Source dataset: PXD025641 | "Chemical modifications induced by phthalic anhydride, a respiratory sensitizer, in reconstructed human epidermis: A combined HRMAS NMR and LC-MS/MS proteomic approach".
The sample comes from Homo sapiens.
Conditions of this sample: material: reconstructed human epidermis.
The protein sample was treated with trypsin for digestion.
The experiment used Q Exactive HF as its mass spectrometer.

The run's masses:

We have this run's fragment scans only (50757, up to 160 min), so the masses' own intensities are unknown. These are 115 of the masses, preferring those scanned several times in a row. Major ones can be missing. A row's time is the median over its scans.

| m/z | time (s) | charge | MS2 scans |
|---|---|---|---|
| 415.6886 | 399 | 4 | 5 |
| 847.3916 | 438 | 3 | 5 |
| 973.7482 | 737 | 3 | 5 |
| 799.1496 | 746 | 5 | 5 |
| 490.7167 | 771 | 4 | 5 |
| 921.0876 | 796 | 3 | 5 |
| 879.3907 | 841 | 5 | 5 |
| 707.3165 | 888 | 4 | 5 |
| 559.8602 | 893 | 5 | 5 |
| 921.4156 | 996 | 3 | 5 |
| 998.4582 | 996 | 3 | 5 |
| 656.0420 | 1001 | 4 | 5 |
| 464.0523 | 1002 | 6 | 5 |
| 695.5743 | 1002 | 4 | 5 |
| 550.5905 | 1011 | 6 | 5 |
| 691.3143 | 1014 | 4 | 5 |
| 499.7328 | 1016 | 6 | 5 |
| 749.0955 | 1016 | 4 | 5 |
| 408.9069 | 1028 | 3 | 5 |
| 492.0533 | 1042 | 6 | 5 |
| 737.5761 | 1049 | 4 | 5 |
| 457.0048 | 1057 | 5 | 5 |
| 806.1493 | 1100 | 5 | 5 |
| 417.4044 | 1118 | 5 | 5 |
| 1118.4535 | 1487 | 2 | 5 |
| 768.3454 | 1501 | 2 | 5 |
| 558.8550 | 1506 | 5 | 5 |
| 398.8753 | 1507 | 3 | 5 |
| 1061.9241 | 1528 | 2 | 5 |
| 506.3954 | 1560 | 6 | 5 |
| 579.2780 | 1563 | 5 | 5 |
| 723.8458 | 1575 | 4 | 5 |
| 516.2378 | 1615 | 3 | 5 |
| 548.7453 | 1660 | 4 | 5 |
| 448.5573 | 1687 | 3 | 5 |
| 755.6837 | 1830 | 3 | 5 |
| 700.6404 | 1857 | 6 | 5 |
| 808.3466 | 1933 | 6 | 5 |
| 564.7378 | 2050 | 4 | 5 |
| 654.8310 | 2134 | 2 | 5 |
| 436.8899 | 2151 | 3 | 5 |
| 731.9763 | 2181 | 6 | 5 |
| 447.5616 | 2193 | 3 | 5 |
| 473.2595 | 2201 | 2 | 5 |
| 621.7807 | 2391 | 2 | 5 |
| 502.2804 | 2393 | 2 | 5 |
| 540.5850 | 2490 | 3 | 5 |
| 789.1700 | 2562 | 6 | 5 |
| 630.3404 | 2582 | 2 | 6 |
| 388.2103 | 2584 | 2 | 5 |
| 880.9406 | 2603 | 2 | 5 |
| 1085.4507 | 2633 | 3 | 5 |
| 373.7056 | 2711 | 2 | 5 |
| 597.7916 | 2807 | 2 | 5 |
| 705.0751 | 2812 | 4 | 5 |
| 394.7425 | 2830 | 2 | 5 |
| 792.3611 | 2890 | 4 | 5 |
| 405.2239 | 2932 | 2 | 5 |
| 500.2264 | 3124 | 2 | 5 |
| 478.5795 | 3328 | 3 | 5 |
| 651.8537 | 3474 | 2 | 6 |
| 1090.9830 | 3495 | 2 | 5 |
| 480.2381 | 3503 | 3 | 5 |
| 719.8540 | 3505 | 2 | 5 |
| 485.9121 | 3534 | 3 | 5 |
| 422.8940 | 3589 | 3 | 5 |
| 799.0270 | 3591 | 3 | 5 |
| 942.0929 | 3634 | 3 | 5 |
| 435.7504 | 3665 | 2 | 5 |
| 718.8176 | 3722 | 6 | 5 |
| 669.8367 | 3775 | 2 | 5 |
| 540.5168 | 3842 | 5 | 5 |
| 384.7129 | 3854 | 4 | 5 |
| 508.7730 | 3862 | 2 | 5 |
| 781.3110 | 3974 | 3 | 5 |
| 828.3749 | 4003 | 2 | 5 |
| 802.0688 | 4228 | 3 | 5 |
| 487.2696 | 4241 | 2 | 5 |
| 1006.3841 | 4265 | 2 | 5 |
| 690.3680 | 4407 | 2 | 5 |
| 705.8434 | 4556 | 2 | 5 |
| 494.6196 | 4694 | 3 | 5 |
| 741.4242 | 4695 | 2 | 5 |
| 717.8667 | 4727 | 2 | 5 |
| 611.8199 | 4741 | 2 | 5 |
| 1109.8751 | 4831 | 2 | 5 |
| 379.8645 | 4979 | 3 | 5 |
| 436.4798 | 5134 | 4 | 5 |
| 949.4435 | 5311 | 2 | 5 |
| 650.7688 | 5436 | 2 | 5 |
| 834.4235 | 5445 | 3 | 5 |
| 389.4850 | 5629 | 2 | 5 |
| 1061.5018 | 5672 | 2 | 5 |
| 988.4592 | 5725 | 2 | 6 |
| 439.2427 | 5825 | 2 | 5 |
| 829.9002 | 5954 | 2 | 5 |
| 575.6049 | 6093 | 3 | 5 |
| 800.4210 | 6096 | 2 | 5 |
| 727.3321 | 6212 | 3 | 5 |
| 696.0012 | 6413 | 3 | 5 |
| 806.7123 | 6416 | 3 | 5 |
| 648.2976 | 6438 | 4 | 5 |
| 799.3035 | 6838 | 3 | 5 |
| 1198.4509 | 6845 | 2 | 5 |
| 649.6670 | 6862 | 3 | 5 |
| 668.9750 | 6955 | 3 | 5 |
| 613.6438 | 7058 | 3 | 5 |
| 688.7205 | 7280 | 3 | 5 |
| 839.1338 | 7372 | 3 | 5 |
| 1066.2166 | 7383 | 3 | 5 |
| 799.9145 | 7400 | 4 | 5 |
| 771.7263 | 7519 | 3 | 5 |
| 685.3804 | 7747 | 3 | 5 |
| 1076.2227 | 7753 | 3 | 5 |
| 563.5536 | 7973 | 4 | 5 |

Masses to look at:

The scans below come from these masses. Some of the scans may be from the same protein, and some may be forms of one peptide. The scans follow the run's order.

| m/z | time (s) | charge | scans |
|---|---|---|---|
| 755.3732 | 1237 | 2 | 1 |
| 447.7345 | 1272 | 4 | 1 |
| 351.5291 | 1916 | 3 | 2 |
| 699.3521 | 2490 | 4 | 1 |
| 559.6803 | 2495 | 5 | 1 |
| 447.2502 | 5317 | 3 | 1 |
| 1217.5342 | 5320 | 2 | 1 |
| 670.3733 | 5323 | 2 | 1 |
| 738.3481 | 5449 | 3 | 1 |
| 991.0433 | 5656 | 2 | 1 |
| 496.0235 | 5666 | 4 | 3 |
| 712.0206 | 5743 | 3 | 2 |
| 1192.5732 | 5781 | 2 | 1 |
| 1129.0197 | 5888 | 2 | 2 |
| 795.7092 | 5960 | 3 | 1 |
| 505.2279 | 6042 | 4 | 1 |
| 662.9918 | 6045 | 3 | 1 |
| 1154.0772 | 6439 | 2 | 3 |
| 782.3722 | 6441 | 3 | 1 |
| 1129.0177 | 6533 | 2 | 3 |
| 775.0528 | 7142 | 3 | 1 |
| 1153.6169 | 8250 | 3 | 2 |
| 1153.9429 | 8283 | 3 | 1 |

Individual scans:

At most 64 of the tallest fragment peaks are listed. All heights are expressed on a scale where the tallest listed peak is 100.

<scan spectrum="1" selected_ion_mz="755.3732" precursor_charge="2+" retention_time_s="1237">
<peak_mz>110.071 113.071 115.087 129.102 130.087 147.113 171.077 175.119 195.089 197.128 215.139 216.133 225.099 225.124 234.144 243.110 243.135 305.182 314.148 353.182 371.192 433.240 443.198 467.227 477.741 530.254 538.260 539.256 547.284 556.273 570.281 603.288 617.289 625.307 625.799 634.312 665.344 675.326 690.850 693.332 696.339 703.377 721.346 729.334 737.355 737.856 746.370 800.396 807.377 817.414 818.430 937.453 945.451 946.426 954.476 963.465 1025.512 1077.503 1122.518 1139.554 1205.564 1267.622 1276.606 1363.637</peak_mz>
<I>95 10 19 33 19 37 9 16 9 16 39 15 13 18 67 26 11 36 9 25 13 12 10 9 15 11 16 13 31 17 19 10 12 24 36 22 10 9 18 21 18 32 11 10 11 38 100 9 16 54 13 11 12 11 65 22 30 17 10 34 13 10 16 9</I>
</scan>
Matched peaks:
m/z 110.071: imm. H
m/z 129.102: y1-H2O+
m/z 130.087: y1-NH3+
m/z 147.113: y1+
m/z 215.139: a2+
m/z 216.133: y2-H2O+
m/z 225.124: b2-H2O+
m/z 234.144: y2+
m/z 243.110: int. QN
m/z 243.135: b2+
m/z 305.182: y3+
m/z 314.148: int. QNA
m/z 353.182: b3-H2O+
m/z 371.192: b3+
m/z 433.240: y4+
m/z 467.227: b4-H2O+
m/z 477.741: y9++
m/z 530.254: y5-NH3+
m/z 538.260: b5-H2O+
m/z 539.256: b10++
m/z 547.284: y5+
m/z 556.273: b5+
m/z 570.281: y11++
m/z 603.288: b11++
m/z 625.307: y12-H2O++
m/z 625.799: y12-NH3++
m/z 634.312: y12++
m/z 675.326: b6-H2O+
m/z 690.850: y13++
m/z 693.332: b6+
m/z 703.377: y7+
m/z 746.370: parent-H2O++
m/z 800.396: y8-NH3+
m/z 807.377: b7+
m/z 817.414: y8+
m/z 937.453: y9-NH3+
m/z 945.451: b9-H2O+
m/z 954.476: y9+
m/z 963.465: b9+
m/z 1025.512: y10+
m/z 1077.503: b10+
m/z 1139.554: y11+
m/z 1205.564: b11+
m/z 1267.622: y12+
m/z 1276.606: b12+
m/z 1363.637: b13+
Suggested sequence: ELQNAHNGVNQASK
Chance of being right: 99%

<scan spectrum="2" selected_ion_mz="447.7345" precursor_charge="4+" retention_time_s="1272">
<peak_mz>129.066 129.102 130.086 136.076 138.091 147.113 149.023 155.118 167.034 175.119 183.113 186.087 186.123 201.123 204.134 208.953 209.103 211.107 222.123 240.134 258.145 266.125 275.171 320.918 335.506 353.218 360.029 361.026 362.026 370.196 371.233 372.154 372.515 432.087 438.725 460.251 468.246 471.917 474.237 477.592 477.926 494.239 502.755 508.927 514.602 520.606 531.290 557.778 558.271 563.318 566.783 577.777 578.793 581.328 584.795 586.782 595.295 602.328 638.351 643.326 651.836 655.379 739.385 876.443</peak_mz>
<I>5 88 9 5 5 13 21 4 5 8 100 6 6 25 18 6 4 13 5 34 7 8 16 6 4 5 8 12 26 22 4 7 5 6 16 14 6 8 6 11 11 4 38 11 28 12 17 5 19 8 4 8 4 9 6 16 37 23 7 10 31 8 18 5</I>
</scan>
Matched peaks:
m/z 129.066: int. GA
m/z 129.102: y1-H2O+
m/z 130.086: y1-NH3+
m/z 138.091: y3++
m/z 147.113: y1+
m/z 186.087: int. GQ
m/z 186.123: y2-H2O+
m/z 201.123: a2+
m/z 204.134: y2+
m/z 209.103: int. AH
m/z 211.107: b2-H2O+
m/z 258.145: y3-NH3+
m/z 266.125: int. GAH
m/z 275.171: y3+
m/z 335.506: y11+++
m/z 370.196: y8++
m/z 438.725: y9++
m/z 460.251: y5+
m/z 468.246: b4-H2O+
m/z 477.592: y15+++
m/z 477.926: y15+++ isotope
m/z 494.239: y11-NH3++
m/z 502.755: y11++
m/z 520.606: y16+++
m/z 531.290: y6+
m/z 558.271: y12-NH3++
m/z 566.783: y12++
m/z 581.328: b5-H2O+
m/z 584.795: b11-H2O++
m/z 586.782: y13-NH3++
m/z 595.295: y13++
m/z 602.328: y7+
m/z 638.351: b6-H2O+
m/z 643.326: y14-NH3++
m/z 651.836: y14++
m/z 739.385: y8+
m/z 876.443: y9+
Suggested sequence: EVEKLGQGAHHAAGQAGK
Chance of being right: 99%

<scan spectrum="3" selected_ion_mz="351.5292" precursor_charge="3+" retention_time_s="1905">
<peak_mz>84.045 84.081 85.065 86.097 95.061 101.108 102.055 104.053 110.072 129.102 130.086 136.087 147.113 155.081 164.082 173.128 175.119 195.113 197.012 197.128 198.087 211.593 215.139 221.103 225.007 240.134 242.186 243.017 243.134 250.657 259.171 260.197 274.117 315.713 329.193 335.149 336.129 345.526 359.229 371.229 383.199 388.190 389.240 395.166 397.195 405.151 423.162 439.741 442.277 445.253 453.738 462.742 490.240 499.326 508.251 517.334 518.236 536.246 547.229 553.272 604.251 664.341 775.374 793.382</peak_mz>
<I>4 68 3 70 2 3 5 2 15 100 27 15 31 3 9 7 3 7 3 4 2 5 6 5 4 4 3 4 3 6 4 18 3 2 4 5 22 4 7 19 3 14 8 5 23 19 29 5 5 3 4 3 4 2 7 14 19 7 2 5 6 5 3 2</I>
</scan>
Matched peaks:
m/z 84.045: imm. E-H2O
m/z 84.081: imm. K-NH3
m/z 86.097: imm. L/I
m/z 101.108: imm. K
m/z 102.055: imm. E
m/z 110.072: imm. H
m/z 129.102: y1-H2O+
m/z 130.086: y1-NH3+
m/z 136.087: a1+
m/z 147.113: y1+
m/z 164.082: b1+
m/z 215.139: int. EI-CO
m/z 221.103: b2+
m/z 242.186: y2-H2O+
m/z 243.134: int. EI
m/z 250.657: y4-NH3++
m/z 259.171: y4++
m/z 260.197: y2+
m/z 315.713: y5++
m/z 336.129: b3+
m/z 345.526: parent-H2O+++
m/z 359.229: y6++
m/z 371.229: y3-H2O+
m/z 388.190: b7-H2O++
m/z 389.240: y3+
m/z 395.166: a4+
m/z 397.195: b7++
m/z 405.151: b4-H2O+
m/z 423.162: b4+
m/z 445.253: y8++
m/z 453.738: b8++
m/z 499.326: y4-H2O+
m/z 508.251: a5+
m/z 517.334: y4+
m/z 518.236: b5-H2O+
m/z 536.246: b5+
m/z 664.341: b6+
m/z 775.374: b7-H2O+
m/z 793.382: b7+
Suggested sequence: (+26)-HGDSLKEIK
Chance of being right: 90%

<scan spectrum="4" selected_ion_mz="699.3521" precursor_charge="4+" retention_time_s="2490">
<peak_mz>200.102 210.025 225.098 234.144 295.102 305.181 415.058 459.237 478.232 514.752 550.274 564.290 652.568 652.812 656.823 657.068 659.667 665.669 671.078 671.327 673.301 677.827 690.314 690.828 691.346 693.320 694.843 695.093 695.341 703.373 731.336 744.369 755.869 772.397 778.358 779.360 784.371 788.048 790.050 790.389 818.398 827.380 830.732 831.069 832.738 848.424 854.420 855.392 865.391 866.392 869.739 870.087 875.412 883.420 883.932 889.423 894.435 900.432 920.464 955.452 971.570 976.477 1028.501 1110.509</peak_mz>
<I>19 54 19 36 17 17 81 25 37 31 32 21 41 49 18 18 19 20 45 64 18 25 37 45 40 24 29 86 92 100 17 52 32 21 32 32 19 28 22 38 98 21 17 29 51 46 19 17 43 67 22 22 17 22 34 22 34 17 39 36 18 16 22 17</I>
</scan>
Against scan 1, this peptide measures about 1284.65 Da heavier. Shared peaks include that scan's y2+, y3+ and y7+.
Matched peaks:
m/z 200.102: int. QA
m/z 234.144: y2+
m/z 305.181: y3+
m/z 478.232: y9++
m/z 514.752: b11++
m/z 550.274: b12++
m/z 564.290: b6+
m/z 656.823: y26++++
m/z 657.068: y26++++ isotope
m/z 659.667: b20+++
m/z 671.078: y27++++
m/z 671.327: y27++++ isotope
m/z 691.346: y13++
m/z 694.843: parent-H2O++++
m/z 695.093: parent-NH3++++
m/z 695.341: parent-NH3++++ isotope
m/z 703.373: y7+
m/z 744.369: y22+++
m/z 755.869: y14++
m/z 772.397: b8+
m/z 788.048: b24+++
m/z 790.050: y23+++
m/z 790.389: y23+++ isotope
m/z 818.398: y8+
m/z 830.732: b25+++
m/z 831.069: b25+++ isotope
m/z 832.738: y25+++
m/z 848.424: y16++
m/z 854.420: b26+++
m/z 875.412: y26+++
m/z 883.420: b27+++
m/z 883.932: y17++
m/z 894.435: y27+++
m/z 900.432: b10+
m/z 920.464: b19++
m/z 955.452: y9+
m/z 976.477: y19++
m/z 1028.501: b11+
Suggested sequence: LGQGAHHAAGQAGKELQNAHN(deam)GVNQASK
Chance of being right: 98%

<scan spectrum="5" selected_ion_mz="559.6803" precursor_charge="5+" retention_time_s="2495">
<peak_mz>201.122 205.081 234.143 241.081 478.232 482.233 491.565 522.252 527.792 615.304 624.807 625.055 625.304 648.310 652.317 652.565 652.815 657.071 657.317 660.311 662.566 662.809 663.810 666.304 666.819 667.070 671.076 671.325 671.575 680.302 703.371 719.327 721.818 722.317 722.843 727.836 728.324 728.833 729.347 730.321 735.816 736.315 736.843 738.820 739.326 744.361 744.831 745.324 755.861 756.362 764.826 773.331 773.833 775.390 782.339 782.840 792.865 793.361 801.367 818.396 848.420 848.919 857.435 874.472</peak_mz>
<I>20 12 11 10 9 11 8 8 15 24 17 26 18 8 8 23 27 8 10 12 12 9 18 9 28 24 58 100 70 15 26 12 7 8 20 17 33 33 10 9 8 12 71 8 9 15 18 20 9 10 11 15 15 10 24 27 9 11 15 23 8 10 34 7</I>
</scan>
Same neutral mass as scan 4, in a different charge state and at about the same time. The peaks in common include that scan's y2+, y7+, y8+, y9++, y14++, y16++ and y22+++.
Matched peaks:
m/z 234.143: y2+
m/z 478.232: y9++
m/z 703.371: y7+
m/z 744.361: y22+++
m/z 755.861: y14++
m/z 756.362: y14++ isotope
m/z 801.367: y8-NH3+
m/z 818.396: y8+
m/z 848.420: y16++
m/z 848.919: y16++ isotope
Suggested sequence: LGQGAHHAAGQAGKELQNAHN(deam)GVNQASK
Chance of being right: 85%

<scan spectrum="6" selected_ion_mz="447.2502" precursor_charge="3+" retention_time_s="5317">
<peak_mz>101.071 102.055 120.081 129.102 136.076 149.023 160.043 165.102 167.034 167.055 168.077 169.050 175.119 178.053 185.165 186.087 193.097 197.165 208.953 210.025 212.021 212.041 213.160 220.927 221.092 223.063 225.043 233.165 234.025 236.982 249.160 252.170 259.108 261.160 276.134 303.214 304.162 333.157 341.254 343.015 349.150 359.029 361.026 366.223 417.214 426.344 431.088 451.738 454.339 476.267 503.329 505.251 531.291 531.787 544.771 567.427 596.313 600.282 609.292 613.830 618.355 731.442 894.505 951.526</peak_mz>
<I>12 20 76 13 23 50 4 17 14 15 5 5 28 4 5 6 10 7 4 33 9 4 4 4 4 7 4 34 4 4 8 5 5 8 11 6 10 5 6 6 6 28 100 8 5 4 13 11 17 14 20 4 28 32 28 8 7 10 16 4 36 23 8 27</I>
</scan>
Matched peaks:
m/z 101.071: imm. Q
m/z 120.081: imm. F
m/z 136.076: imm. Y
m/z 175.119: y1+
m/z 186.087: int. QG
m/z 193.097: int. GY-CO
m/z 221.092: int. GY
m/z 233.165: a2+
m/z 252.170: y4++
m/z 261.160: b2+
m/z 276.134: int. FQ
m/z 303.214: y2+
m/z 333.157: int. FQG
m/z 349.150: int. QGY
m/z 366.223: y6++
m/z 476.267: y8++
m/z 503.329: y4+
m/z 531.291: y9-H2O++
m/z 531.787: y9-NH3++
m/z 613.830: y10++
m/z 618.355: y5+
m/z 731.442: y6+
m/z 894.505: y7+
m/z 951.526: y8+
Suggested sequence: IFQGYIDSLKR
Chance of being right: 99%

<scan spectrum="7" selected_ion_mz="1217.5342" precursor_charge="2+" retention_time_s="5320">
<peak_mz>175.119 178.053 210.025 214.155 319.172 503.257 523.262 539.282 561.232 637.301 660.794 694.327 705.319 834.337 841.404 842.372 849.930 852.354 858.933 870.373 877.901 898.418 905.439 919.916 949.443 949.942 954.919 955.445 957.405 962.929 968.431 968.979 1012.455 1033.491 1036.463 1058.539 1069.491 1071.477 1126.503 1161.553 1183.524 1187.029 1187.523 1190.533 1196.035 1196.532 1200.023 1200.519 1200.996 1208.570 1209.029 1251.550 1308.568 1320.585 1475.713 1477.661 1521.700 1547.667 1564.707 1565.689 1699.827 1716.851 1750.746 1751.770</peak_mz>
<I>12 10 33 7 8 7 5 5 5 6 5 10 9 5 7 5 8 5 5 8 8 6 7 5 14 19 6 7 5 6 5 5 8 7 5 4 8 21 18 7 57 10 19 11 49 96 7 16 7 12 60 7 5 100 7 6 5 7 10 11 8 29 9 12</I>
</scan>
Matched peaks:
m/z 175.119: y1+
m/z 319.172: y3+
m/z 523.262: y5+
m/z 637.301: y7+
m/z 660.794: y16++
m/z 694.327: y8+
m/z 841.404: y9+
m/z 842.372: a8+
m/z 852.354: b8-H2O+
m/z 870.373: b8+
m/z 898.418: y10+
m/z 955.445: y11+
m/z 957.405: b9+
m/z 962.929: y21++
m/z 1012.455: y12+
m/z 1036.463: y22++
m/z 1069.491: y13+
m/z 1071.477: y23-NH3++
m/z 1126.503: y14+
m/z 1183.524: y15+
m/z 1209.029: parent-NH3++
m/z 1251.550: b11+
m/z 1308.568: b12+
m/z 1320.585: y16+
m/z 1477.661: y17+
m/z 1547.667: y18-NH3+
m/z 1564.707: y18+
Suggested sequence: STSSFSC(cam)LSR(cit)HGGGGGGFGGGGFGSR
Chance of being right: 90%

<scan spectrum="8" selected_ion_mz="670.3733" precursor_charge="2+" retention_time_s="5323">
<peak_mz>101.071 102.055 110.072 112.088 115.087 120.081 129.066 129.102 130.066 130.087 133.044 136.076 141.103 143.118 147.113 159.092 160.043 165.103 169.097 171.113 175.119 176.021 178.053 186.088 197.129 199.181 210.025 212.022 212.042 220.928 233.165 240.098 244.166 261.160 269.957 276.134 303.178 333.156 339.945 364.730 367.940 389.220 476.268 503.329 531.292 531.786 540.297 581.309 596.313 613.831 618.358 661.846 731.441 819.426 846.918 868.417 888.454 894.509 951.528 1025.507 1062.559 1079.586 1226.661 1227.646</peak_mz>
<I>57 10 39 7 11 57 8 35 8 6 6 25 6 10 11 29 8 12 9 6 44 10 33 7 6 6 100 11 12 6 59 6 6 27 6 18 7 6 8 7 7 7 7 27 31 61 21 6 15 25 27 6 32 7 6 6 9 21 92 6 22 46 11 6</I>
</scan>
Same neutral mass as scan 6, at another charge and at about the same time. Shared peaks include that scan's y1+, y4+, y5+, y6+, y7+, y8+, y8++ and y10++.
Matched peaks:
m/z 101.071: imm. Q
m/z 112.088: imm. R-NH3
m/z 120.081: imm. F
m/z 136.076: imm. Y
m/z 175.119: y1+
m/z 186.088: int. QG
m/z 233.165: a2+
m/z 261.160: b2+
m/z 276.134: int. FQ
m/z 333.156: int. FQG
m/z 389.220: b3+
m/z 476.268: y8++
m/z 503.329: y4+
m/z 531.292: y9-H2O++
m/z 531.786: y9-NH3++
m/z 540.297: y9++
m/z 613.831: y10++
m/z 618.358: y5+
m/z 731.441: y6+
m/z 894.509: y7+
m/z 951.528: y8+
m/z 1062.559: y9-NH3+
m/z 1079.586: y9+
m/z 1226.661: y10+
Suggested sequence: IFQGYIDSLKR
Chance of being right: 99%

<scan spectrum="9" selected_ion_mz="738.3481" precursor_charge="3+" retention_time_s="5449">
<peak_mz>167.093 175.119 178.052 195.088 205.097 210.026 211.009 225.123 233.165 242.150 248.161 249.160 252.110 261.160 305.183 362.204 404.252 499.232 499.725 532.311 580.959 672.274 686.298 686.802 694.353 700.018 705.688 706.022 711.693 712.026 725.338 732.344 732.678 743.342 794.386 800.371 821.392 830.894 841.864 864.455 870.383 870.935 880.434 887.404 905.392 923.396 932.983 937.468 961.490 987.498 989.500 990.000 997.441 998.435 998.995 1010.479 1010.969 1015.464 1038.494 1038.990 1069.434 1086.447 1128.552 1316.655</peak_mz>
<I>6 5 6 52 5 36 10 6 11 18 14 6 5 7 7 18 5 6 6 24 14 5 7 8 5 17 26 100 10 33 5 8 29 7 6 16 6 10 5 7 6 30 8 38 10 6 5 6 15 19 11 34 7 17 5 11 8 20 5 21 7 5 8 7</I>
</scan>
Matched peaks:
m/z 167.093: a2+
m/z 195.088: b2+
m/z 248.161: y2+
m/z 252.110: b3+
m/z 305.183: y3+
m/z 362.204: y4+
m/z 532.311: y6+
m/z 686.298: b17-H3PO4++
m/z 686.802: b17-H3PO4++ isotope
m/z 705.688: parent-H3PO4+++
m/z 732.344: parent-H2O+++
m/z 732.678: parent-NH3+++
m/z 989.500: y24-H3PO4++
m/z 1038.494: y24++
Suggested sequence: HGGGGGGFGGGGFGSRS(ph)LVGLGGTK
Chance of being right: 40%
Competing matches: HGGGGGGFGGGGFGS(ph)RSLVGLGGTK 40%

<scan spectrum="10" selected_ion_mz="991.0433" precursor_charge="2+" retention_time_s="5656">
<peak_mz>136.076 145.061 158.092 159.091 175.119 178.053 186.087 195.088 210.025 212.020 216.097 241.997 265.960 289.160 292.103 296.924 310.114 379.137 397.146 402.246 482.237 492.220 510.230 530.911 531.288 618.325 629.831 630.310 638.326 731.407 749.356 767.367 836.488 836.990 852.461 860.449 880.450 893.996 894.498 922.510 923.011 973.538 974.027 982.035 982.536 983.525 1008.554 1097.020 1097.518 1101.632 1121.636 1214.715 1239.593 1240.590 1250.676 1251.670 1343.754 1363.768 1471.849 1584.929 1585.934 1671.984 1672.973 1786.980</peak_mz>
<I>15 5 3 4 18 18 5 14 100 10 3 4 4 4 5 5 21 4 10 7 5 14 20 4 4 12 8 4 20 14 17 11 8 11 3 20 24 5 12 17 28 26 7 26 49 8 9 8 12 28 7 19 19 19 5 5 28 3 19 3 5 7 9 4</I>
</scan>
Matched peaks:
m/z 158.092: y1-NH3+
m/z 175.119: y1+
m/z 195.088: b2+
m/z 289.160: y2+
m/z 292.103: b3-H2O+
m/z 310.114: b3+
m/z 379.137: b4-H2O+
m/z 397.146: b4+
m/z 402.246: y3+
m/z 482.237: a5+
m/z 492.220: b5-H2O+
m/z 510.230: b5+
m/z 531.288: y4+
m/z 618.325: y5+
m/z 638.326: b6+
m/z 731.407: y6+
m/z 749.356: b7-H2O+
m/z 767.367: b7+
m/z 836.488: y14++
m/z 836.990: y14++ isotope
m/z 852.461: a8+
m/z 860.449: y7+
m/z 880.450: b8+
m/z 893.996: y15++
m/z 922.510: y16++
m/z 923.011: y16++ isotope
m/z 973.538: y8+
m/z 982.035: parent-H2O++
m/z 982.536: parent-NH3++
m/z 1008.554: b9+
m/z 1101.632: y9+
m/z 1121.636: b10+
m/z 1214.715: y10+
m/z 1250.676: b11+
m/z 1251.670: b11+ isotope
m/z 1343.754: y11+
m/z 1363.768: b12+
m/z 1471.849: y12+
m/z 1584.929: y13+
m/z 1585.934: y13+ isotope
m/z 1671.984: y14+
m/z 1672.973: y14+ isotope
m/z 1786.980: y15+
Suggested sequence: HGDSLKEIKIEISELNR
Chance of being right: 99%

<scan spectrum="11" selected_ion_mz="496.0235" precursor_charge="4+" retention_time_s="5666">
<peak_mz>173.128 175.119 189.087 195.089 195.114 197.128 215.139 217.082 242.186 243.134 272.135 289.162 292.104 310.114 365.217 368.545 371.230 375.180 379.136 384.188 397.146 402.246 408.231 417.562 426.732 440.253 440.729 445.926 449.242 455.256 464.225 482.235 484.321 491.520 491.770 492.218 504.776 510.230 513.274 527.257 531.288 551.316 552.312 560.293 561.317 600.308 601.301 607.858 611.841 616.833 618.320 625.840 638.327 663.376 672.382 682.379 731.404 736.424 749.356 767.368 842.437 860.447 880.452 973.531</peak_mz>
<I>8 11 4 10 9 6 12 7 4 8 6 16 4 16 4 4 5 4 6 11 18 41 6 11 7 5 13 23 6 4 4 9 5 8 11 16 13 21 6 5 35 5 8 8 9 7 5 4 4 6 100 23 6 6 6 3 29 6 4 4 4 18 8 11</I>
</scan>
Same neutral mass as scan 10, in a different charge state and at about the same time. The peaks in common include that scan's y1+, y2+, y3+, y4+, y5+, y6+, y7+ and y8+.
Matched peaks:
m/z 175.119: y1+
m/z 189.087: int. SE-CO
m/z 195.089: b2+
m/z 215.139: int. EI-CO
m/z 217.082: int. SE
m/z 242.186: int. LK
m/z 243.134: int. EI
m/z 272.135: y2-NH3+
m/z 289.162: y2+
m/z 292.104: b3-H2O+
m/z 310.114: b3+
m/z 371.230: int. LKE
m/z 375.180: b7-H2O++
m/z 379.136: b4-H2O+
m/z 384.188: b7++
m/z 397.146: b4+
m/z 402.246: y3+
m/z 417.562: b11+++
m/z 440.729: b8++
m/z 455.256: b12+++
m/z 482.235: a5+
m/z 491.520: parent-H2O++++
m/z 491.770: parent-NH3++++
m/z 492.218: b5-H2O+
m/z 504.776: b9++
m/z 510.230: b5+
m/z 513.274: y4-H2O+
m/z 531.288: y4+
m/z 551.316: y9++
m/z 552.312: b10-H2O++
m/z 561.317: b10++
m/z 600.308: y5-H2O+
m/z 607.858: y10++
m/z 616.833: b11-H2O++
m/z 618.320: y5+
m/z 625.840: b11++
m/z 638.327: b6+
m/z 663.376: y11-H2O++
m/z 672.382: y11++
m/z 682.379: b12++
m/z 731.404: y6+
m/z 736.424: y12++
m/z 749.356: b7-H2O+
m/z 767.368: b7+
m/z 842.437: y7-H2O+
m/z 860.447: y7+
m/z 880.452: b8+
m/z 973.531: y8+
Suggested sequence: HGDSLKEIKIEISELNR
Chance of being right: 99%

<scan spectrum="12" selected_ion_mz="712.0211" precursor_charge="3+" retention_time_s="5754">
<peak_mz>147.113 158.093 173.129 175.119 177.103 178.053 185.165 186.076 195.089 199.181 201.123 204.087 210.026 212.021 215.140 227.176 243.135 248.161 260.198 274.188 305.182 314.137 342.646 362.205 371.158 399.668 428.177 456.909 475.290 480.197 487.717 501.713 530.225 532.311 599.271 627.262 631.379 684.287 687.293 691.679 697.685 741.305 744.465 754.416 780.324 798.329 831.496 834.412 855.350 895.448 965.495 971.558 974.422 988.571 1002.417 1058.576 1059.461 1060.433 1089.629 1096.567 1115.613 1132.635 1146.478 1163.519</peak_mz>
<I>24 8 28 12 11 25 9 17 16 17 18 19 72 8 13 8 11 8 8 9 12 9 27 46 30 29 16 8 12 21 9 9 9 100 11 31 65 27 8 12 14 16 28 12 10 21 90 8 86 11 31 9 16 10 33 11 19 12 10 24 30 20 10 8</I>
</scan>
Matched peaks:
m/z 147.113: y1+
m/z 173.129: int. SL-CO
m/z 195.089: b2+
m/z 201.123: int. SL
m/z 248.161: y2+
m/z 305.182: y3+
m/z 314.137: b8++
m/z 342.646: b9++
m/z 362.205: y4+
m/z 371.158: b10++
m/z 399.668: b11++
m/z 428.177: b12++
m/z 475.290: y5+
m/z 480.197: b7+
m/z 501.713: b13++
m/z 530.225: b14++
m/z 532.311: y6+
m/z 599.271: a8+
m/z 627.262: b8+
m/z 631.379: y7+
m/z 684.287: b9+
m/z 687.293: b17-NH3++
m/z 741.305: b10+
m/z 744.465: y8+
m/z 780.324: b11-H2O+
m/z 798.329: b11+
m/z 831.496: y9+
m/z 855.350: b12+
m/z 971.558: y10-NH3+
m/z 974.422: a13+
m/z 988.571: y10+
m/z 1002.417: b13+
m/z 1058.576: y11-NH3+
m/z 1115.613: y12-NH3+
m/z 1132.635: y12+
m/z 1146.478: b15+
Suggested sequence: HGGGGGGFGGGGFGSR(cit)SLVGLGGTK
Chance of being right: 90%

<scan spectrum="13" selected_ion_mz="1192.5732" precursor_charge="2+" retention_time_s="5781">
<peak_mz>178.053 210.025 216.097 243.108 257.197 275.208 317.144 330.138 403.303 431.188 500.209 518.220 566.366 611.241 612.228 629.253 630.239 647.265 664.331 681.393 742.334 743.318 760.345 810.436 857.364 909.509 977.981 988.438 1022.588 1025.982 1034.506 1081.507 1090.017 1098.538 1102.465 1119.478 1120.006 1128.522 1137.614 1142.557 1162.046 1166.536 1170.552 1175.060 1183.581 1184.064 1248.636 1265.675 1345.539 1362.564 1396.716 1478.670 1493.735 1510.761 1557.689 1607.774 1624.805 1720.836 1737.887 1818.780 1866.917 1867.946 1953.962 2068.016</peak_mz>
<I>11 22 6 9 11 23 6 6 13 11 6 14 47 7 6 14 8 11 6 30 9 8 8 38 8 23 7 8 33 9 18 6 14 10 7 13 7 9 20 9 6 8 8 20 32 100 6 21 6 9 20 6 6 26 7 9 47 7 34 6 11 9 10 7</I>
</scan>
Matched peaks:
m/z 216.097: int. SQ
m/z 243.108: int. QN
m/z 257.197: y2-H2O+
m/z 275.208: y2+
m/z 317.144: b3+
m/z 403.303: y3+
m/z 431.188: b4+
m/z 500.209: b5-H2O+
m/z 518.220: b5+
m/z 566.366: y4+
m/z 629.253: b6-H2O+
m/z 630.239: b6-NH3+
m/z 647.265: b6+
m/z 681.393: y5+
m/z 742.334: b7-H2O+
m/z 743.318: b7-NH3+
m/z 760.345: b7+
m/z 810.436: y6+
m/z 857.364: b8-NH3+
m/z 909.509: y7+
m/z 988.438: b9+
m/z 1022.588: y8+
m/z 1025.982: y17-NH3++
m/z 1034.506: y17++
m/z 1090.017: y18-NH3++
m/z 1098.538: y18++
m/z 1119.478: b10+
m/z 1137.614: y9+
m/z 1183.581: parent-H2O++
m/z 1184.064: parent-NH3++
m/z 1248.636: y10-NH3+
m/z 1265.675: y10+
m/z 1345.539: b12-NH3+
m/z 1362.564: b12+
m/z 1396.716: y11+
m/z 1493.735: y12-NH3+
m/z 1510.761: y12+
m/z 1557.689: b14-NH3+
m/z 1607.774: y13-NH3+
m/z 1624.805: y13+
m/z 1737.887: y14+
m/z 1818.780: b16+
m/z 1866.917: y15+
m/z 1953.962: y16+
m/z 2068.016: y17+
Suggested sequence: TSQNSELNNMQDLVEDYKKK
Chance of being right: 99%

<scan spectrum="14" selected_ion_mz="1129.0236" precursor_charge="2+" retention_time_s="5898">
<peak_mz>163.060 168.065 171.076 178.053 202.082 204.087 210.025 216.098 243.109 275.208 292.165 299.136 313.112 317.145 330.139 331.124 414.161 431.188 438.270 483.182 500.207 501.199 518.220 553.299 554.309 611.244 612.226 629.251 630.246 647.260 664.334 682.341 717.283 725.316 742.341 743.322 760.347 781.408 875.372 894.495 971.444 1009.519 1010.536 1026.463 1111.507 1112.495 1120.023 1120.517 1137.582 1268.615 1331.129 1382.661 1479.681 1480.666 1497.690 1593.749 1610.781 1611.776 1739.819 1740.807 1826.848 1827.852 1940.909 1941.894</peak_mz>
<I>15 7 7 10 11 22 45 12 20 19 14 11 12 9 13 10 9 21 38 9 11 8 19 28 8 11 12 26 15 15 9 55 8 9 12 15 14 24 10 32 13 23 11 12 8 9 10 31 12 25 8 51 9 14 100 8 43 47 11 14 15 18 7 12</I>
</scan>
Relative to scan 13, this peptide measures about 127.10 Da lighter. Recurring here: scan 13's b3+, b4+, b5+, b6+, b7+ and y2+. Shifted by that mass: that scan's y13+ to 1497.690 (y12+ here), y14+ to 1610.781 (y13+ here), y15+ to 1739.819 (y14+ here), y16+ to 1826.848 (y15+ here).
Matched peaks:
m/z 171.076: b2-H2O+
m/z 202.082: int. NS
m/z 216.098: int. SQ
m/z 243.109: int. QN
m/z 275.208: y2+
m/z 292.165: int. YK
m/z 299.136: b3-H2O+
m/z 313.112: int. NSE-H2O
m/z 317.145: b3+
m/z 330.139: int. SQN
m/z 331.124: int. NSE
m/z 414.161: b4-NH3+
m/z 431.188: b4+
m/z 438.270: y3+
m/z 500.207: b5-H2O+
m/z 501.199: b5-NH3+
m/z 518.220: b5+
m/z 553.299: y4+
m/z 629.251: b6-H2O+
m/z 647.260: b6+
m/z 664.334: y5-H2O+
m/z 682.341: y5+
m/z 742.341: b7-H2O+
m/z 743.322: b7-NH3+
m/z 760.347: b7+
m/z 781.408: y6+
m/z 875.372: b8+
m/z 894.495: y7+
m/z 1009.519: y8+
m/z 1026.463: y17-NH3++
m/z 1120.023: parent-H2O++
m/z 1137.582: y9+
m/z 1268.615: y10+
m/z 1382.661: y11+
m/z 1479.681: y12-H2O+
m/z 1480.666: y12-NH3+
m/z 1497.690: y12+
m/z 1593.749: y13-NH3+
m/z 1610.781: y13+
m/z 1611.776: y13+ isotope
m/z 1739.819: y14+
m/z 1826.848: y15+
m/z 1827.852: y15+ isotope
Suggested sequence: TSQNSELN(deam)NMQDLVEDYKK
Chance of being right: 98%

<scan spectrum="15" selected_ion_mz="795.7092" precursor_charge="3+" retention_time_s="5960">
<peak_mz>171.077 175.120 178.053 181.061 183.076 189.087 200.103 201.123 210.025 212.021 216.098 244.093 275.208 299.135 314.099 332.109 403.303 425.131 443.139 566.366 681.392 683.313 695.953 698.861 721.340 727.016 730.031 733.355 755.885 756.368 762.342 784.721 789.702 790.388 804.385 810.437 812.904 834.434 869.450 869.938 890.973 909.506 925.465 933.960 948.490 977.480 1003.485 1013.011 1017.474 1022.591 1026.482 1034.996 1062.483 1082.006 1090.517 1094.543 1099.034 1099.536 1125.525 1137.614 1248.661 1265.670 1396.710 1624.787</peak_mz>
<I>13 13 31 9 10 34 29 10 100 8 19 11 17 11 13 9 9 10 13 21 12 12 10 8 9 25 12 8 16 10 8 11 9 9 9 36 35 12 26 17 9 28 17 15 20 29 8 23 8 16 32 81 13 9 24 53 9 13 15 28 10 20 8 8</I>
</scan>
Against scan 13, this peptide measures about 0.97 Da heavier. Shared peaks include scan 13's y5+, y6+, y7+, y8+, y9+, y10+, y11+ and y13+. Moved by the same mass, divided by the ion's charge: scan 13's y17++ to 1034.996, y18++ to 1099.034.
Matched peaks:
m/z 171.077: b2-H2O+
m/z 189.087: b2+
m/z 216.098: int. SQ
m/z 244.093: int. QN(deam)
m/z 275.208: y2+
m/z 299.135: b3-H2O+
m/z 314.099: int. N(deam)SE-H2O
m/z 332.109: int. N(deam)SE
m/z 403.303: y3+
m/z 566.366: y4+
m/z 681.392: y5+
m/z 698.861: y11++
m/z 755.885: y12++
m/z 789.702: parent-H2O+++
m/z 804.385: y13-NH3++
m/z 810.437: y6+
m/z 812.904: y13++
m/z 869.450: y14++
m/z 909.506: y7+
m/z 933.960: y15++
m/z 977.480: y16++
m/z 1022.591: y8+
m/z 1026.482: y17-NH3++
m/z 1034.996: y17++
m/z 1090.517: y18-NH3++
m/z 1099.034: y18++
m/z 1099.536: y18++ isotope
m/z 1137.614: y9+
m/z 1248.661: y10-NH3+
m/z 1265.670: y10+
m/z 1396.710: y11+
m/z 1624.787: y13+
Suggested sequence: TSQN(deam)SELNNMQDLVEDYKKK
Chance of being right: 98%

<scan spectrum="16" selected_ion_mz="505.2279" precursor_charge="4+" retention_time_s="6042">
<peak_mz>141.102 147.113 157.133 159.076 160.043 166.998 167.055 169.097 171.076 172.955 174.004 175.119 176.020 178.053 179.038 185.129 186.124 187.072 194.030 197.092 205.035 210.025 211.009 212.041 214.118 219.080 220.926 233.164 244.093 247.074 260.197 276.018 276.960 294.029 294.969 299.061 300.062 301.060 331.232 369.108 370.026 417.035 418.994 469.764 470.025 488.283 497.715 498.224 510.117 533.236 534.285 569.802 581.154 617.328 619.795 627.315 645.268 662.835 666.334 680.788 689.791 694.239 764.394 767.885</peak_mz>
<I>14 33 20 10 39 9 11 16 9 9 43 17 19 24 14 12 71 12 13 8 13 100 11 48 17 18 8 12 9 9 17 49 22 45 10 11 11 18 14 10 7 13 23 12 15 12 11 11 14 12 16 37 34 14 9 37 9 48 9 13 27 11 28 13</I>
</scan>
Matched peaks:
m/z 147.113: y1+
m/z 186.124: a2+
m/z 197.092: b2-NH3+
m/z 214.118: b2+
m/z 260.197: y2+
m/z 331.232: y3+
m/z 469.764: y8++
m/z 510.117: b4+
m/z 534.285: y9++
m/z 569.802: y10++
m/z 581.154: b5+
m/z 627.315: y11++
m/z 662.835: y12++
m/z 694.239: b6+
Suggested sequence: NVQDAIADAEQRGEHALK with an iron(III) ion in place of three protons (+52.911 Da) (unlocalised)
Chance of being right: 90%

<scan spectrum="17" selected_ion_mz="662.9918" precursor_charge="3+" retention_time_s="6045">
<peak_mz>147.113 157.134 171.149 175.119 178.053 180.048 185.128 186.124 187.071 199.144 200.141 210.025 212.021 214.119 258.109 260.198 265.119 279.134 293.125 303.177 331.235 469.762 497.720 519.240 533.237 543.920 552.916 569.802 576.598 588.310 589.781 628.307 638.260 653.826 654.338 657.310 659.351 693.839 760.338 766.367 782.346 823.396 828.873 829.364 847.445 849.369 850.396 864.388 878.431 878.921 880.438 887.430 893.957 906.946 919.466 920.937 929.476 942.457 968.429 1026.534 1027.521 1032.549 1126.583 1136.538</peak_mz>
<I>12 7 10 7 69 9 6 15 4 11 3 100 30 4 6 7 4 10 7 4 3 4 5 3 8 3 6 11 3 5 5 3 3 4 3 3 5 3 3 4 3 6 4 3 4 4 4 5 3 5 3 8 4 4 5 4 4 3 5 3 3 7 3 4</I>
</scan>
Matched peaks:
m/z 147.113: y1+
m/z 186.124: a2+
m/z 214.119: b2+
m/z 260.198: y2+
m/z 331.235: y3+
m/z 469.762: y8++
m/z 569.802: y10++
m/z 657.310: parent-NH3+++
m/z 760.338: b14++
m/z 823.396: y15++
m/z 828.873: b15++
m/z 849.369: b8+
m/z 864.388: b16++
m/z 878.431: y16-H2O++
m/z 878.921: y16-NH3++
m/z 887.430: y16++
m/z 920.937: b17++
Suggested sequence: NVQDAIADAEQRGEHALK + a sodium ion in place of a proton (+21.982 Da) (site open)
Chance of being right: 40%

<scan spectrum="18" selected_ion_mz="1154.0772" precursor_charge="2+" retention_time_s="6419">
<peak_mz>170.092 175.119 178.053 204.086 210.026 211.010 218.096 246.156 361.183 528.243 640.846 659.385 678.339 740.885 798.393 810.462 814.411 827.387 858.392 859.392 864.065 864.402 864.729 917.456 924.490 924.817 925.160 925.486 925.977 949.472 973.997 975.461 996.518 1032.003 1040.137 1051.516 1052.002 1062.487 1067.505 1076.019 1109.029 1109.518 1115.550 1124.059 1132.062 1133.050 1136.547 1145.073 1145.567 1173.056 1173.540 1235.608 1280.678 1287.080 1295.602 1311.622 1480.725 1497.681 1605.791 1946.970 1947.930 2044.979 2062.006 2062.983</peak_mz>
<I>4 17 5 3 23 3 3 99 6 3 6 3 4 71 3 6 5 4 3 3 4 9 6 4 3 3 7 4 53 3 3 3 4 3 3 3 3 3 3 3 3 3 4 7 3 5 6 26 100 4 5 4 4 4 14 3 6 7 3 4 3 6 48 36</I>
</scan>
Matched peaks:
m/z 175.119: y1+
m/z 246.156: y2+
m/z 361.183: y3+
m/z 528.243: b5+
m/z 640.846: y11++
m/z 740.885: y13++
m/z 798.393: y14++
m/z 810.462: y7+
m/z 827.387: b8+
m/z 917.456: y17-NH3++
m/z 925.977: y17++
m/z 973.997: b18++
m/z 996.518: y9+
m/z 1145.073: parent-H2O++
m/z 1145.567: parent-NH3++
m/z 1280.678: y11+
m/z 1311.622: b12+
m/z 1497.681: b14+
m/z 1946.970: b18+
m/z 1947.930: y18-H2O+
m/z 2044.979: b19-NH3+
m/z 2062.006: b19+
Suggested sequence: NVQDAIADAEQRGEHALKDAR
Chance of being right: 99%

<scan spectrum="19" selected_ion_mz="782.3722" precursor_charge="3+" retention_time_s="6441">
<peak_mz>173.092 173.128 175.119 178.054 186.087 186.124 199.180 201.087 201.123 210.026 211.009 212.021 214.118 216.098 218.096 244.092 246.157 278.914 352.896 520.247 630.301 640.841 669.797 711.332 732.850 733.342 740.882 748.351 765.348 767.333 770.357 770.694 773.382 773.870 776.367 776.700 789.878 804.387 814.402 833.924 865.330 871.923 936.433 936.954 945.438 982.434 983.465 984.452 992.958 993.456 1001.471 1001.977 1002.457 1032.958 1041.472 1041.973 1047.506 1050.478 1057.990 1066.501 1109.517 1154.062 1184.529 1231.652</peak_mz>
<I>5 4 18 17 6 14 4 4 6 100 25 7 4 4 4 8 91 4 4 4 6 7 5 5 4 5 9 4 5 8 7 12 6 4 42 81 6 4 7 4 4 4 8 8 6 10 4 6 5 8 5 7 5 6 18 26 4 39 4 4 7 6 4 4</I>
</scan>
Matched peaks:
m/z 173.092: int. AE-CO
m/z 175.119: y1+
m/z 186.124: a2+
m/z 201.087: int. AE
m/z 214.118: b2+
m/z 246.157: y2+
m/z 640.841: y11++
m/z 711.332: y19+++
m/z 740.882: y13++
m/z 776.367: parent-H2O+++
m/z 776.700: parent-NH3+++
m/z 789.878: y14-NH3++
m/z 833.924: y15++
m/z 865.330: b8+
m/z 984.452: b18-NH3++
m/z 992.958: b18++
m/z 993.456: y18-H2O++
m/z 1002.457: y18++
m/z 1041.472: b19-H2O++
m/z 1041.973: b19-NH3++
m/z 1050.478: b19++
m/z 1057.990: y19-NH3++
m/z 1066.501: y19++
Suggested sequence: NVQDAIADAEQRGEHALKDAR with a potassium ion in place of a proton (+37.956 Da); the site is not settled
Chance of being right: 40%

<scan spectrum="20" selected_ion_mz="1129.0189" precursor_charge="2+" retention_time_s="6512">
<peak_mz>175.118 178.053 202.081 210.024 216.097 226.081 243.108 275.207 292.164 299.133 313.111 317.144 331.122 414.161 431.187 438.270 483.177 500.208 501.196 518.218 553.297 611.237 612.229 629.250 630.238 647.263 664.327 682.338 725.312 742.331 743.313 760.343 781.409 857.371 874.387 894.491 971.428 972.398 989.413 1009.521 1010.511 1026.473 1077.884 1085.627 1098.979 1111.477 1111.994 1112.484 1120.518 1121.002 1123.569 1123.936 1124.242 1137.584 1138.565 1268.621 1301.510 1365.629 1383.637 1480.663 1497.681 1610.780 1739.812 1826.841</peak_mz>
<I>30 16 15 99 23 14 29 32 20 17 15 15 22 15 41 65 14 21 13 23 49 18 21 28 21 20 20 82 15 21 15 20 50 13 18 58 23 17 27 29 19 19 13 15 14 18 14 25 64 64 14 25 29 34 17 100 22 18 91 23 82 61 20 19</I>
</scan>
Same precursor as scan 14, but 10 min later. A modification may sit on another residue here, which would move the fragments between the two sites. Shared peaks include that scan's y7+, y8+, y9+, y10+, y12+, y13+, y14+ and y15+.
Matched peaks:
m/z 202.081: int. NS
m/z 216.097: int. SQ
m/z 243.108: int. QN
m/z 275.207: y2+
m/z 292.164: int. YK
m/z 299.133: b3-H2O+
m/z 313.111: int. NSE-H2O
m/z 317.144: b3+
m/z 331.122: int. NSE
m/z 414.161: b4-NH3+
m/z 431.187: b4+
m/z 438.270: y3+
m/z 500.208: b5-H2O+
m/z 501.196: b5-NH3+
m/z 518.218: b5+
m/z 553.297: y4+
m/z 629.250: b6-H2O+
m/z 630.238: b6-NH3+
m/z 647.263: b6+
m/z 664.327: y5-H2O+
m/z 682.338: y5+
m/z 742.331: b7-H2O+
m/z 743.313: b7-NH3+
m/z 760.343: b7+
m/z 781.409: y6+
m/z 874.387: b8+
m/z 894.491: y7+
m/z 972.398: b9-NH3+
m/z 989.413: b9+
m/z 1009.521: y8+
m/z 1026.473: y17-NH3++
m/z 1137.584: y9+
m/z 1268.621: y10+
m/z 1365.629: y11-H2O+
m/z 1383.637: y11+
m/z 1480.663: y12-NH3+
m/z 1497.681: y12+
m/z 1610.780: y13+
m/z 1739.812: y14+
m/z 1826.841: y15+
Suggested sequence: TSQNSELNN(deam)MQDLVEDYKK
Chance of being right: 99%

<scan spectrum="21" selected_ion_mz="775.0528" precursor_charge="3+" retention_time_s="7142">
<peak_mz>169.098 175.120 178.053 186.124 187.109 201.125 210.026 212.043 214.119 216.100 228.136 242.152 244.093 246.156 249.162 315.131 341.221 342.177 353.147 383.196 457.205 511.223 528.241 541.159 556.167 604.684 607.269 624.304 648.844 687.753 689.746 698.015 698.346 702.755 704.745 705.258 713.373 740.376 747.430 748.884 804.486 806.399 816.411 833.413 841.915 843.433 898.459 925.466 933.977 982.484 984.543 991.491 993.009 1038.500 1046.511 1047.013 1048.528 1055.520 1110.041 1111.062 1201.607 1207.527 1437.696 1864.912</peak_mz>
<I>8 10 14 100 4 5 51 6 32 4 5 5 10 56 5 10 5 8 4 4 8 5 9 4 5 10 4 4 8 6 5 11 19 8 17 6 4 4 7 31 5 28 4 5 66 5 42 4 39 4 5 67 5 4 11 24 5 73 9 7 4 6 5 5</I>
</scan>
Against scan 18, the neutral mass is about 16.00 Da heavier. Recurring here: that scan's b5+, y1+ and y2+. Shifted by that mass, divided by the ion's charge: that scan's y11++ to 648.844, y13++ to 748.884, y14++ to 806.399, y17++ to 933.977.
Matched peaks:
m/z 175.120: y1+
m/z 186.124: a2+
m/z 214.119: b2+
m/z 216.100: int. QD-CO
m/z 228.136: int. VQ
m/z 244.093: int. QD
m/z 246.156: y2+
m/z 315.131: int. QDA
m/z 342.177: b3+
m/z 457.205: b4+
m/z 528.241: b5+
m/z 624.304: b6-NH3+
m/z 648.844: y11++
m/z 740.376: y13-NH3++
m/z 748.884: y13++
m/z 806.399: y14++
m/z 841.915: y15++
m/z 898.459: y16++
m/z 925.466: y17-NH3++
m/z 933.977: y17++
m/z 982.484: y18-H2O++
m/z 991.491: y18++
m/z 1046.511: y19-H2O++
m/z 1047.013: y19-NH3++
m/z 1055.520: y19++
Suggested sequence: NVQDAIADAEQRGEH(ox)ALKDAR
Chance of being right: 65%

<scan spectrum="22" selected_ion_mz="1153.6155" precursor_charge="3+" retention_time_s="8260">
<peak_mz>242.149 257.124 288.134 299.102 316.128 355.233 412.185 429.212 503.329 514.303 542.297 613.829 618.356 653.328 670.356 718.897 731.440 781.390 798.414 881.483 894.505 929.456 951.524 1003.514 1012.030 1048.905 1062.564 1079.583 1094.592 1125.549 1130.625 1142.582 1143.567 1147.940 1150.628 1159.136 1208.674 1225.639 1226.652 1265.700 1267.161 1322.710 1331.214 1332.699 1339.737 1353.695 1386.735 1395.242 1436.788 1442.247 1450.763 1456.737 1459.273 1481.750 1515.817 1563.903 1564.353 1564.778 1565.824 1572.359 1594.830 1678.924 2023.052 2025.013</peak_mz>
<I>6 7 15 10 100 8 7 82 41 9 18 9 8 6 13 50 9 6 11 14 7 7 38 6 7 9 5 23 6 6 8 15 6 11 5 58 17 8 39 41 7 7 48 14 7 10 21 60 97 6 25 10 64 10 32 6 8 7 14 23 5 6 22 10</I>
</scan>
Relative to scan 8, the neutral mass is about 2119.09 Da heavier. Recurring here: that scan's y4+, y5+, y6+, y7+, y8+, y9+, y10+ and y10++.
Matched peaks:
m/z 242.149: int. LQ
m/z 257.124: int. QQ
m/z 288.134: a2+
m/z 316.128: b2+
m/z 355.233: int. LLQ
m/z 429.212: b3+
m/z 503.329: y4+
m/z 514.303: a4+
m/z 542.297: b4+
m/z 613.829: y10++
m/z 618.356: y5+
m/z 653.328: b5-NH3+
m/z 670.356: b5+
m/z 718.897: y12++
m/z 731.440: y6+
m/z 781.390: b6-NH3+
m/z 798.414: b6+
m/z 894.505: y7+
m/z 929.456: b7+
m/z 951.524: y8+
m/z 1003.514: b17-NH3++
m/z 1012.030: b17++
m/z 1062.564: y9-NH3+
m/z 1079.583: y9+
m/z 1125.549: b9-NH3+
m/z 1130.625: y19++
m/z 1147.940: parent-NH3+++
m/z 1150.628: y20-NH3++
m/z 1159.136: y20++
m/z 1208.674: y21++
m/z 1226.652: y10+
m/z 1265.700: y22++
m/z 1322.710: y11-NH3+
m/z 1331.214: y23++
m/z 1339.737: y11+
m/z 1386.735: y24-NH3++
m/z 1395.242: y24++
m/z 1436.788: y12+
m/z 1450.763: y25-NH3++
m/z 1456.737: b12+
m/z 1459.273: y25++
m/z 1515.817: y26++
m/z 1565.824: y13+
m/z 1572.359: y27++
m/z 1678.924: y14+
m/z 2023.052: b17+
Suggested sequence: WELLQQMNVGTRPINLEPIFQGYIDSLKR
Chance of being right: 99%

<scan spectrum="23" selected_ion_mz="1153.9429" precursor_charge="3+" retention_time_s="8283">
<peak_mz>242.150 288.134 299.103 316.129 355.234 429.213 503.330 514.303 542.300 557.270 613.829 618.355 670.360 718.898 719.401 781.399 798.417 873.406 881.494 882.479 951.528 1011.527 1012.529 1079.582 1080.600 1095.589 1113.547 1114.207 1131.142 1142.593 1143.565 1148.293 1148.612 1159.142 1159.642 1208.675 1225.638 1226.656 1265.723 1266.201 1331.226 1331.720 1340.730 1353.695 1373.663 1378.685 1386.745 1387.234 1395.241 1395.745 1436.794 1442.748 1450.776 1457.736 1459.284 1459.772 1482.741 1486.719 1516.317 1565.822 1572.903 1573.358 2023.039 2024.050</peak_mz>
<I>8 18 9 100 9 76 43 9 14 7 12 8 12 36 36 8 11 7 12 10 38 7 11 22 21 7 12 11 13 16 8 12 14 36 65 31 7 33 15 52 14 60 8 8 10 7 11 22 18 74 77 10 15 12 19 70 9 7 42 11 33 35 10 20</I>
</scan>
Relative to scan 22, this peptide measures about 0.98 Da heavier. Recurring here: scan 22's y9+, y10+, y10++, y12+, y12++, y13+, y20++ and y21++. Shifted by that mass, divided by the ion's charge: scan 22's b12+ to 1457.736, b17+ to 2024.050, b17++ to 1012.529, y22++ to 1266.201, y23++ to 1331.720.
Matched peaks:
m/z 242.150: int. LQ
m/z 288.134: a2+
m/z 316.129: b2+
m/z 355.234: int. LLQ
m/z 429.213: b3+
m/z 503.330: y4+
m/z 514.303: a4+
m/z 542.300: b4+
m/z 613.829: y10++
m/z 618.355: y5+
m/z 670.360: b5+
m/z 718.898: y12++
m/z 719.401: y12++ isotope
m/z 781.399: b6-NH3+
m/z 798.417: b6+
m/z 951.528: y8+
m/z 1012.529: b17++
m/z 1079.582: y9+
m/z 1143.565: b9+
m/z 1159.142: y20++
m/z 1159.642: y20++ isotope
m/z 1208.675: y21++
m/z 1226.656: y10+
m/z 1266.201: y22++
m/z 1331.720: y23++
m/z 1386.745: y24-H2O++
m/z 1387.234: y24-NH3++
m/z 1395.745: y24++
m/z 1436.794: y12+
m/z 1450.776: y25-H2O++
m/z 1457.736: b12+
m/z 1459.772: y25++
m/z 1516.317: y26++
m/z 1565.822: y13+
m/z 2024.050: b17+
Suggested sequence: WELLQQMN(deam)VGTRPINLEPIFQGYIDSLKR
Chance of being right: 90%
Competing matches: WELLQQMNVGTRPIN(deam)LEPIFQGYIDSLKR 5%

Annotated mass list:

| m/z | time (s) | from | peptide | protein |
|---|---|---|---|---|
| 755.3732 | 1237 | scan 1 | ELQNAHNGVNQASK | SBSN |
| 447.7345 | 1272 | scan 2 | EVEKLGQGAHHAAGQAGK | SBSN |
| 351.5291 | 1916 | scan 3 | (+26)-HGDSLKEIK | KRT2 (or a close relative) |
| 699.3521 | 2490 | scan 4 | LGQGAHHAAGQAGKELQNAHN(deam)GVNQASK | SBSN |
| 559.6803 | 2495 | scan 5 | LGQGAHHAAGQAGKELQNAHN(deam)GVNQASK | SBSN |
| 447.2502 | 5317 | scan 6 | IFQGYIDSLKR | KRT2 (or a close relative) |
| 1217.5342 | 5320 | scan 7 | STSSFSC(cam)LSR(cit)HGGGGGGFGGGGFGSR | KRT2 (or a close relative) |
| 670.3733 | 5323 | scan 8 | IFQGYIDSLKR | KRT2 (or a close relative) |
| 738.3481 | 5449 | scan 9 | HGGGGGGFGGGGFGSRS(ph)LVGLGGTK (only a guess) | KRT2 (or a close relative), if the peptide is right |
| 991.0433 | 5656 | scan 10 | HGDSLKEIKIEISELNR | KRT2 (or a close relative) |
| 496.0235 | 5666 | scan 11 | HGDSLKEIKIEISELNR | KRT2 (or a close relative) |
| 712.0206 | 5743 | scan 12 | HGGGGGGFGGGGFGSR(cit)SLVGLGGTK | KRT2 (or a close relative) |
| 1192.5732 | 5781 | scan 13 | TSQNSELNNMQDLVEDYKKK | KRT2 (or a close relative) |
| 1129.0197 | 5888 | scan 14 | TSQNSELN(deam)NMQDLVEDYKK | KRT2 (or a close relative) |
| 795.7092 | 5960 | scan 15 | TSQN(deam)SELNNMQDLVEDYKKK | KRT2 (or a close relative) |
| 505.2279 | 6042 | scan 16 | NVQDAIADAEQRGEHALK + an iron(III) ion in place of three protons (+52.911 Da) (site open) | KRT2 (or a close relative) |
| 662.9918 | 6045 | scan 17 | NVQDAIADAEQRGEHALK with a sodium ion in place of a proton (+21.982 Da) (unlocalised) (only a guess) | KRT2 (or a close relative), if the peptide is right |
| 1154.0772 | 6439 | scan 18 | NVQDAIADAEQRGEHALKDAR | KRT2 (or a close relative) |
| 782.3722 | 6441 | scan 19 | NVQDAIADAEQRGEHALKDAR with a potassium ion in place of a proton (+37.956 Da); the site is not settled (only a guess) | KRT2 (or a close relative), if the peptide is right |
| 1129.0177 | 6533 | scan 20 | TSQNSELNN(deam)MQDLVEDYKK | KRT2 (or a close relative) |
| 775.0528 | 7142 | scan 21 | NVQDAIADAEQRGEH(ox)ALKDAR (uncertain) | KRT2 (or a close relative), if the peptide is right |
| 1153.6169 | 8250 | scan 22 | WELLQQMNVGTRPINLEPIFQGYIDSLKR | KRT2 (or a close relative) |
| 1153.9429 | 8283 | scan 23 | WELLQQMN(deam)VGTRPINLEPIFQGYIDSLKR (site uncertain) | KRT2 (or a close relative) |

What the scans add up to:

- Scans 1, 2, 4 and 5: 3 peptides of Suprabasin (SBSN, Q6UWP8). These scans cover residues 508-539 of its 590 residues.
- Scans 3, 6, 7, 8, 10, 11, 12, 13, 14, 15, 16, 18, 20, 22 and 23: 10 peptides of Keratin, type II cytoskeletal 2 epidermal (KRT2, P35908). These scans cover residues 36-70, 210-238, 248-267, 385-401 and 419-439 of its 639 residues. Scans 9, 17, 19 and 21 may belong here too.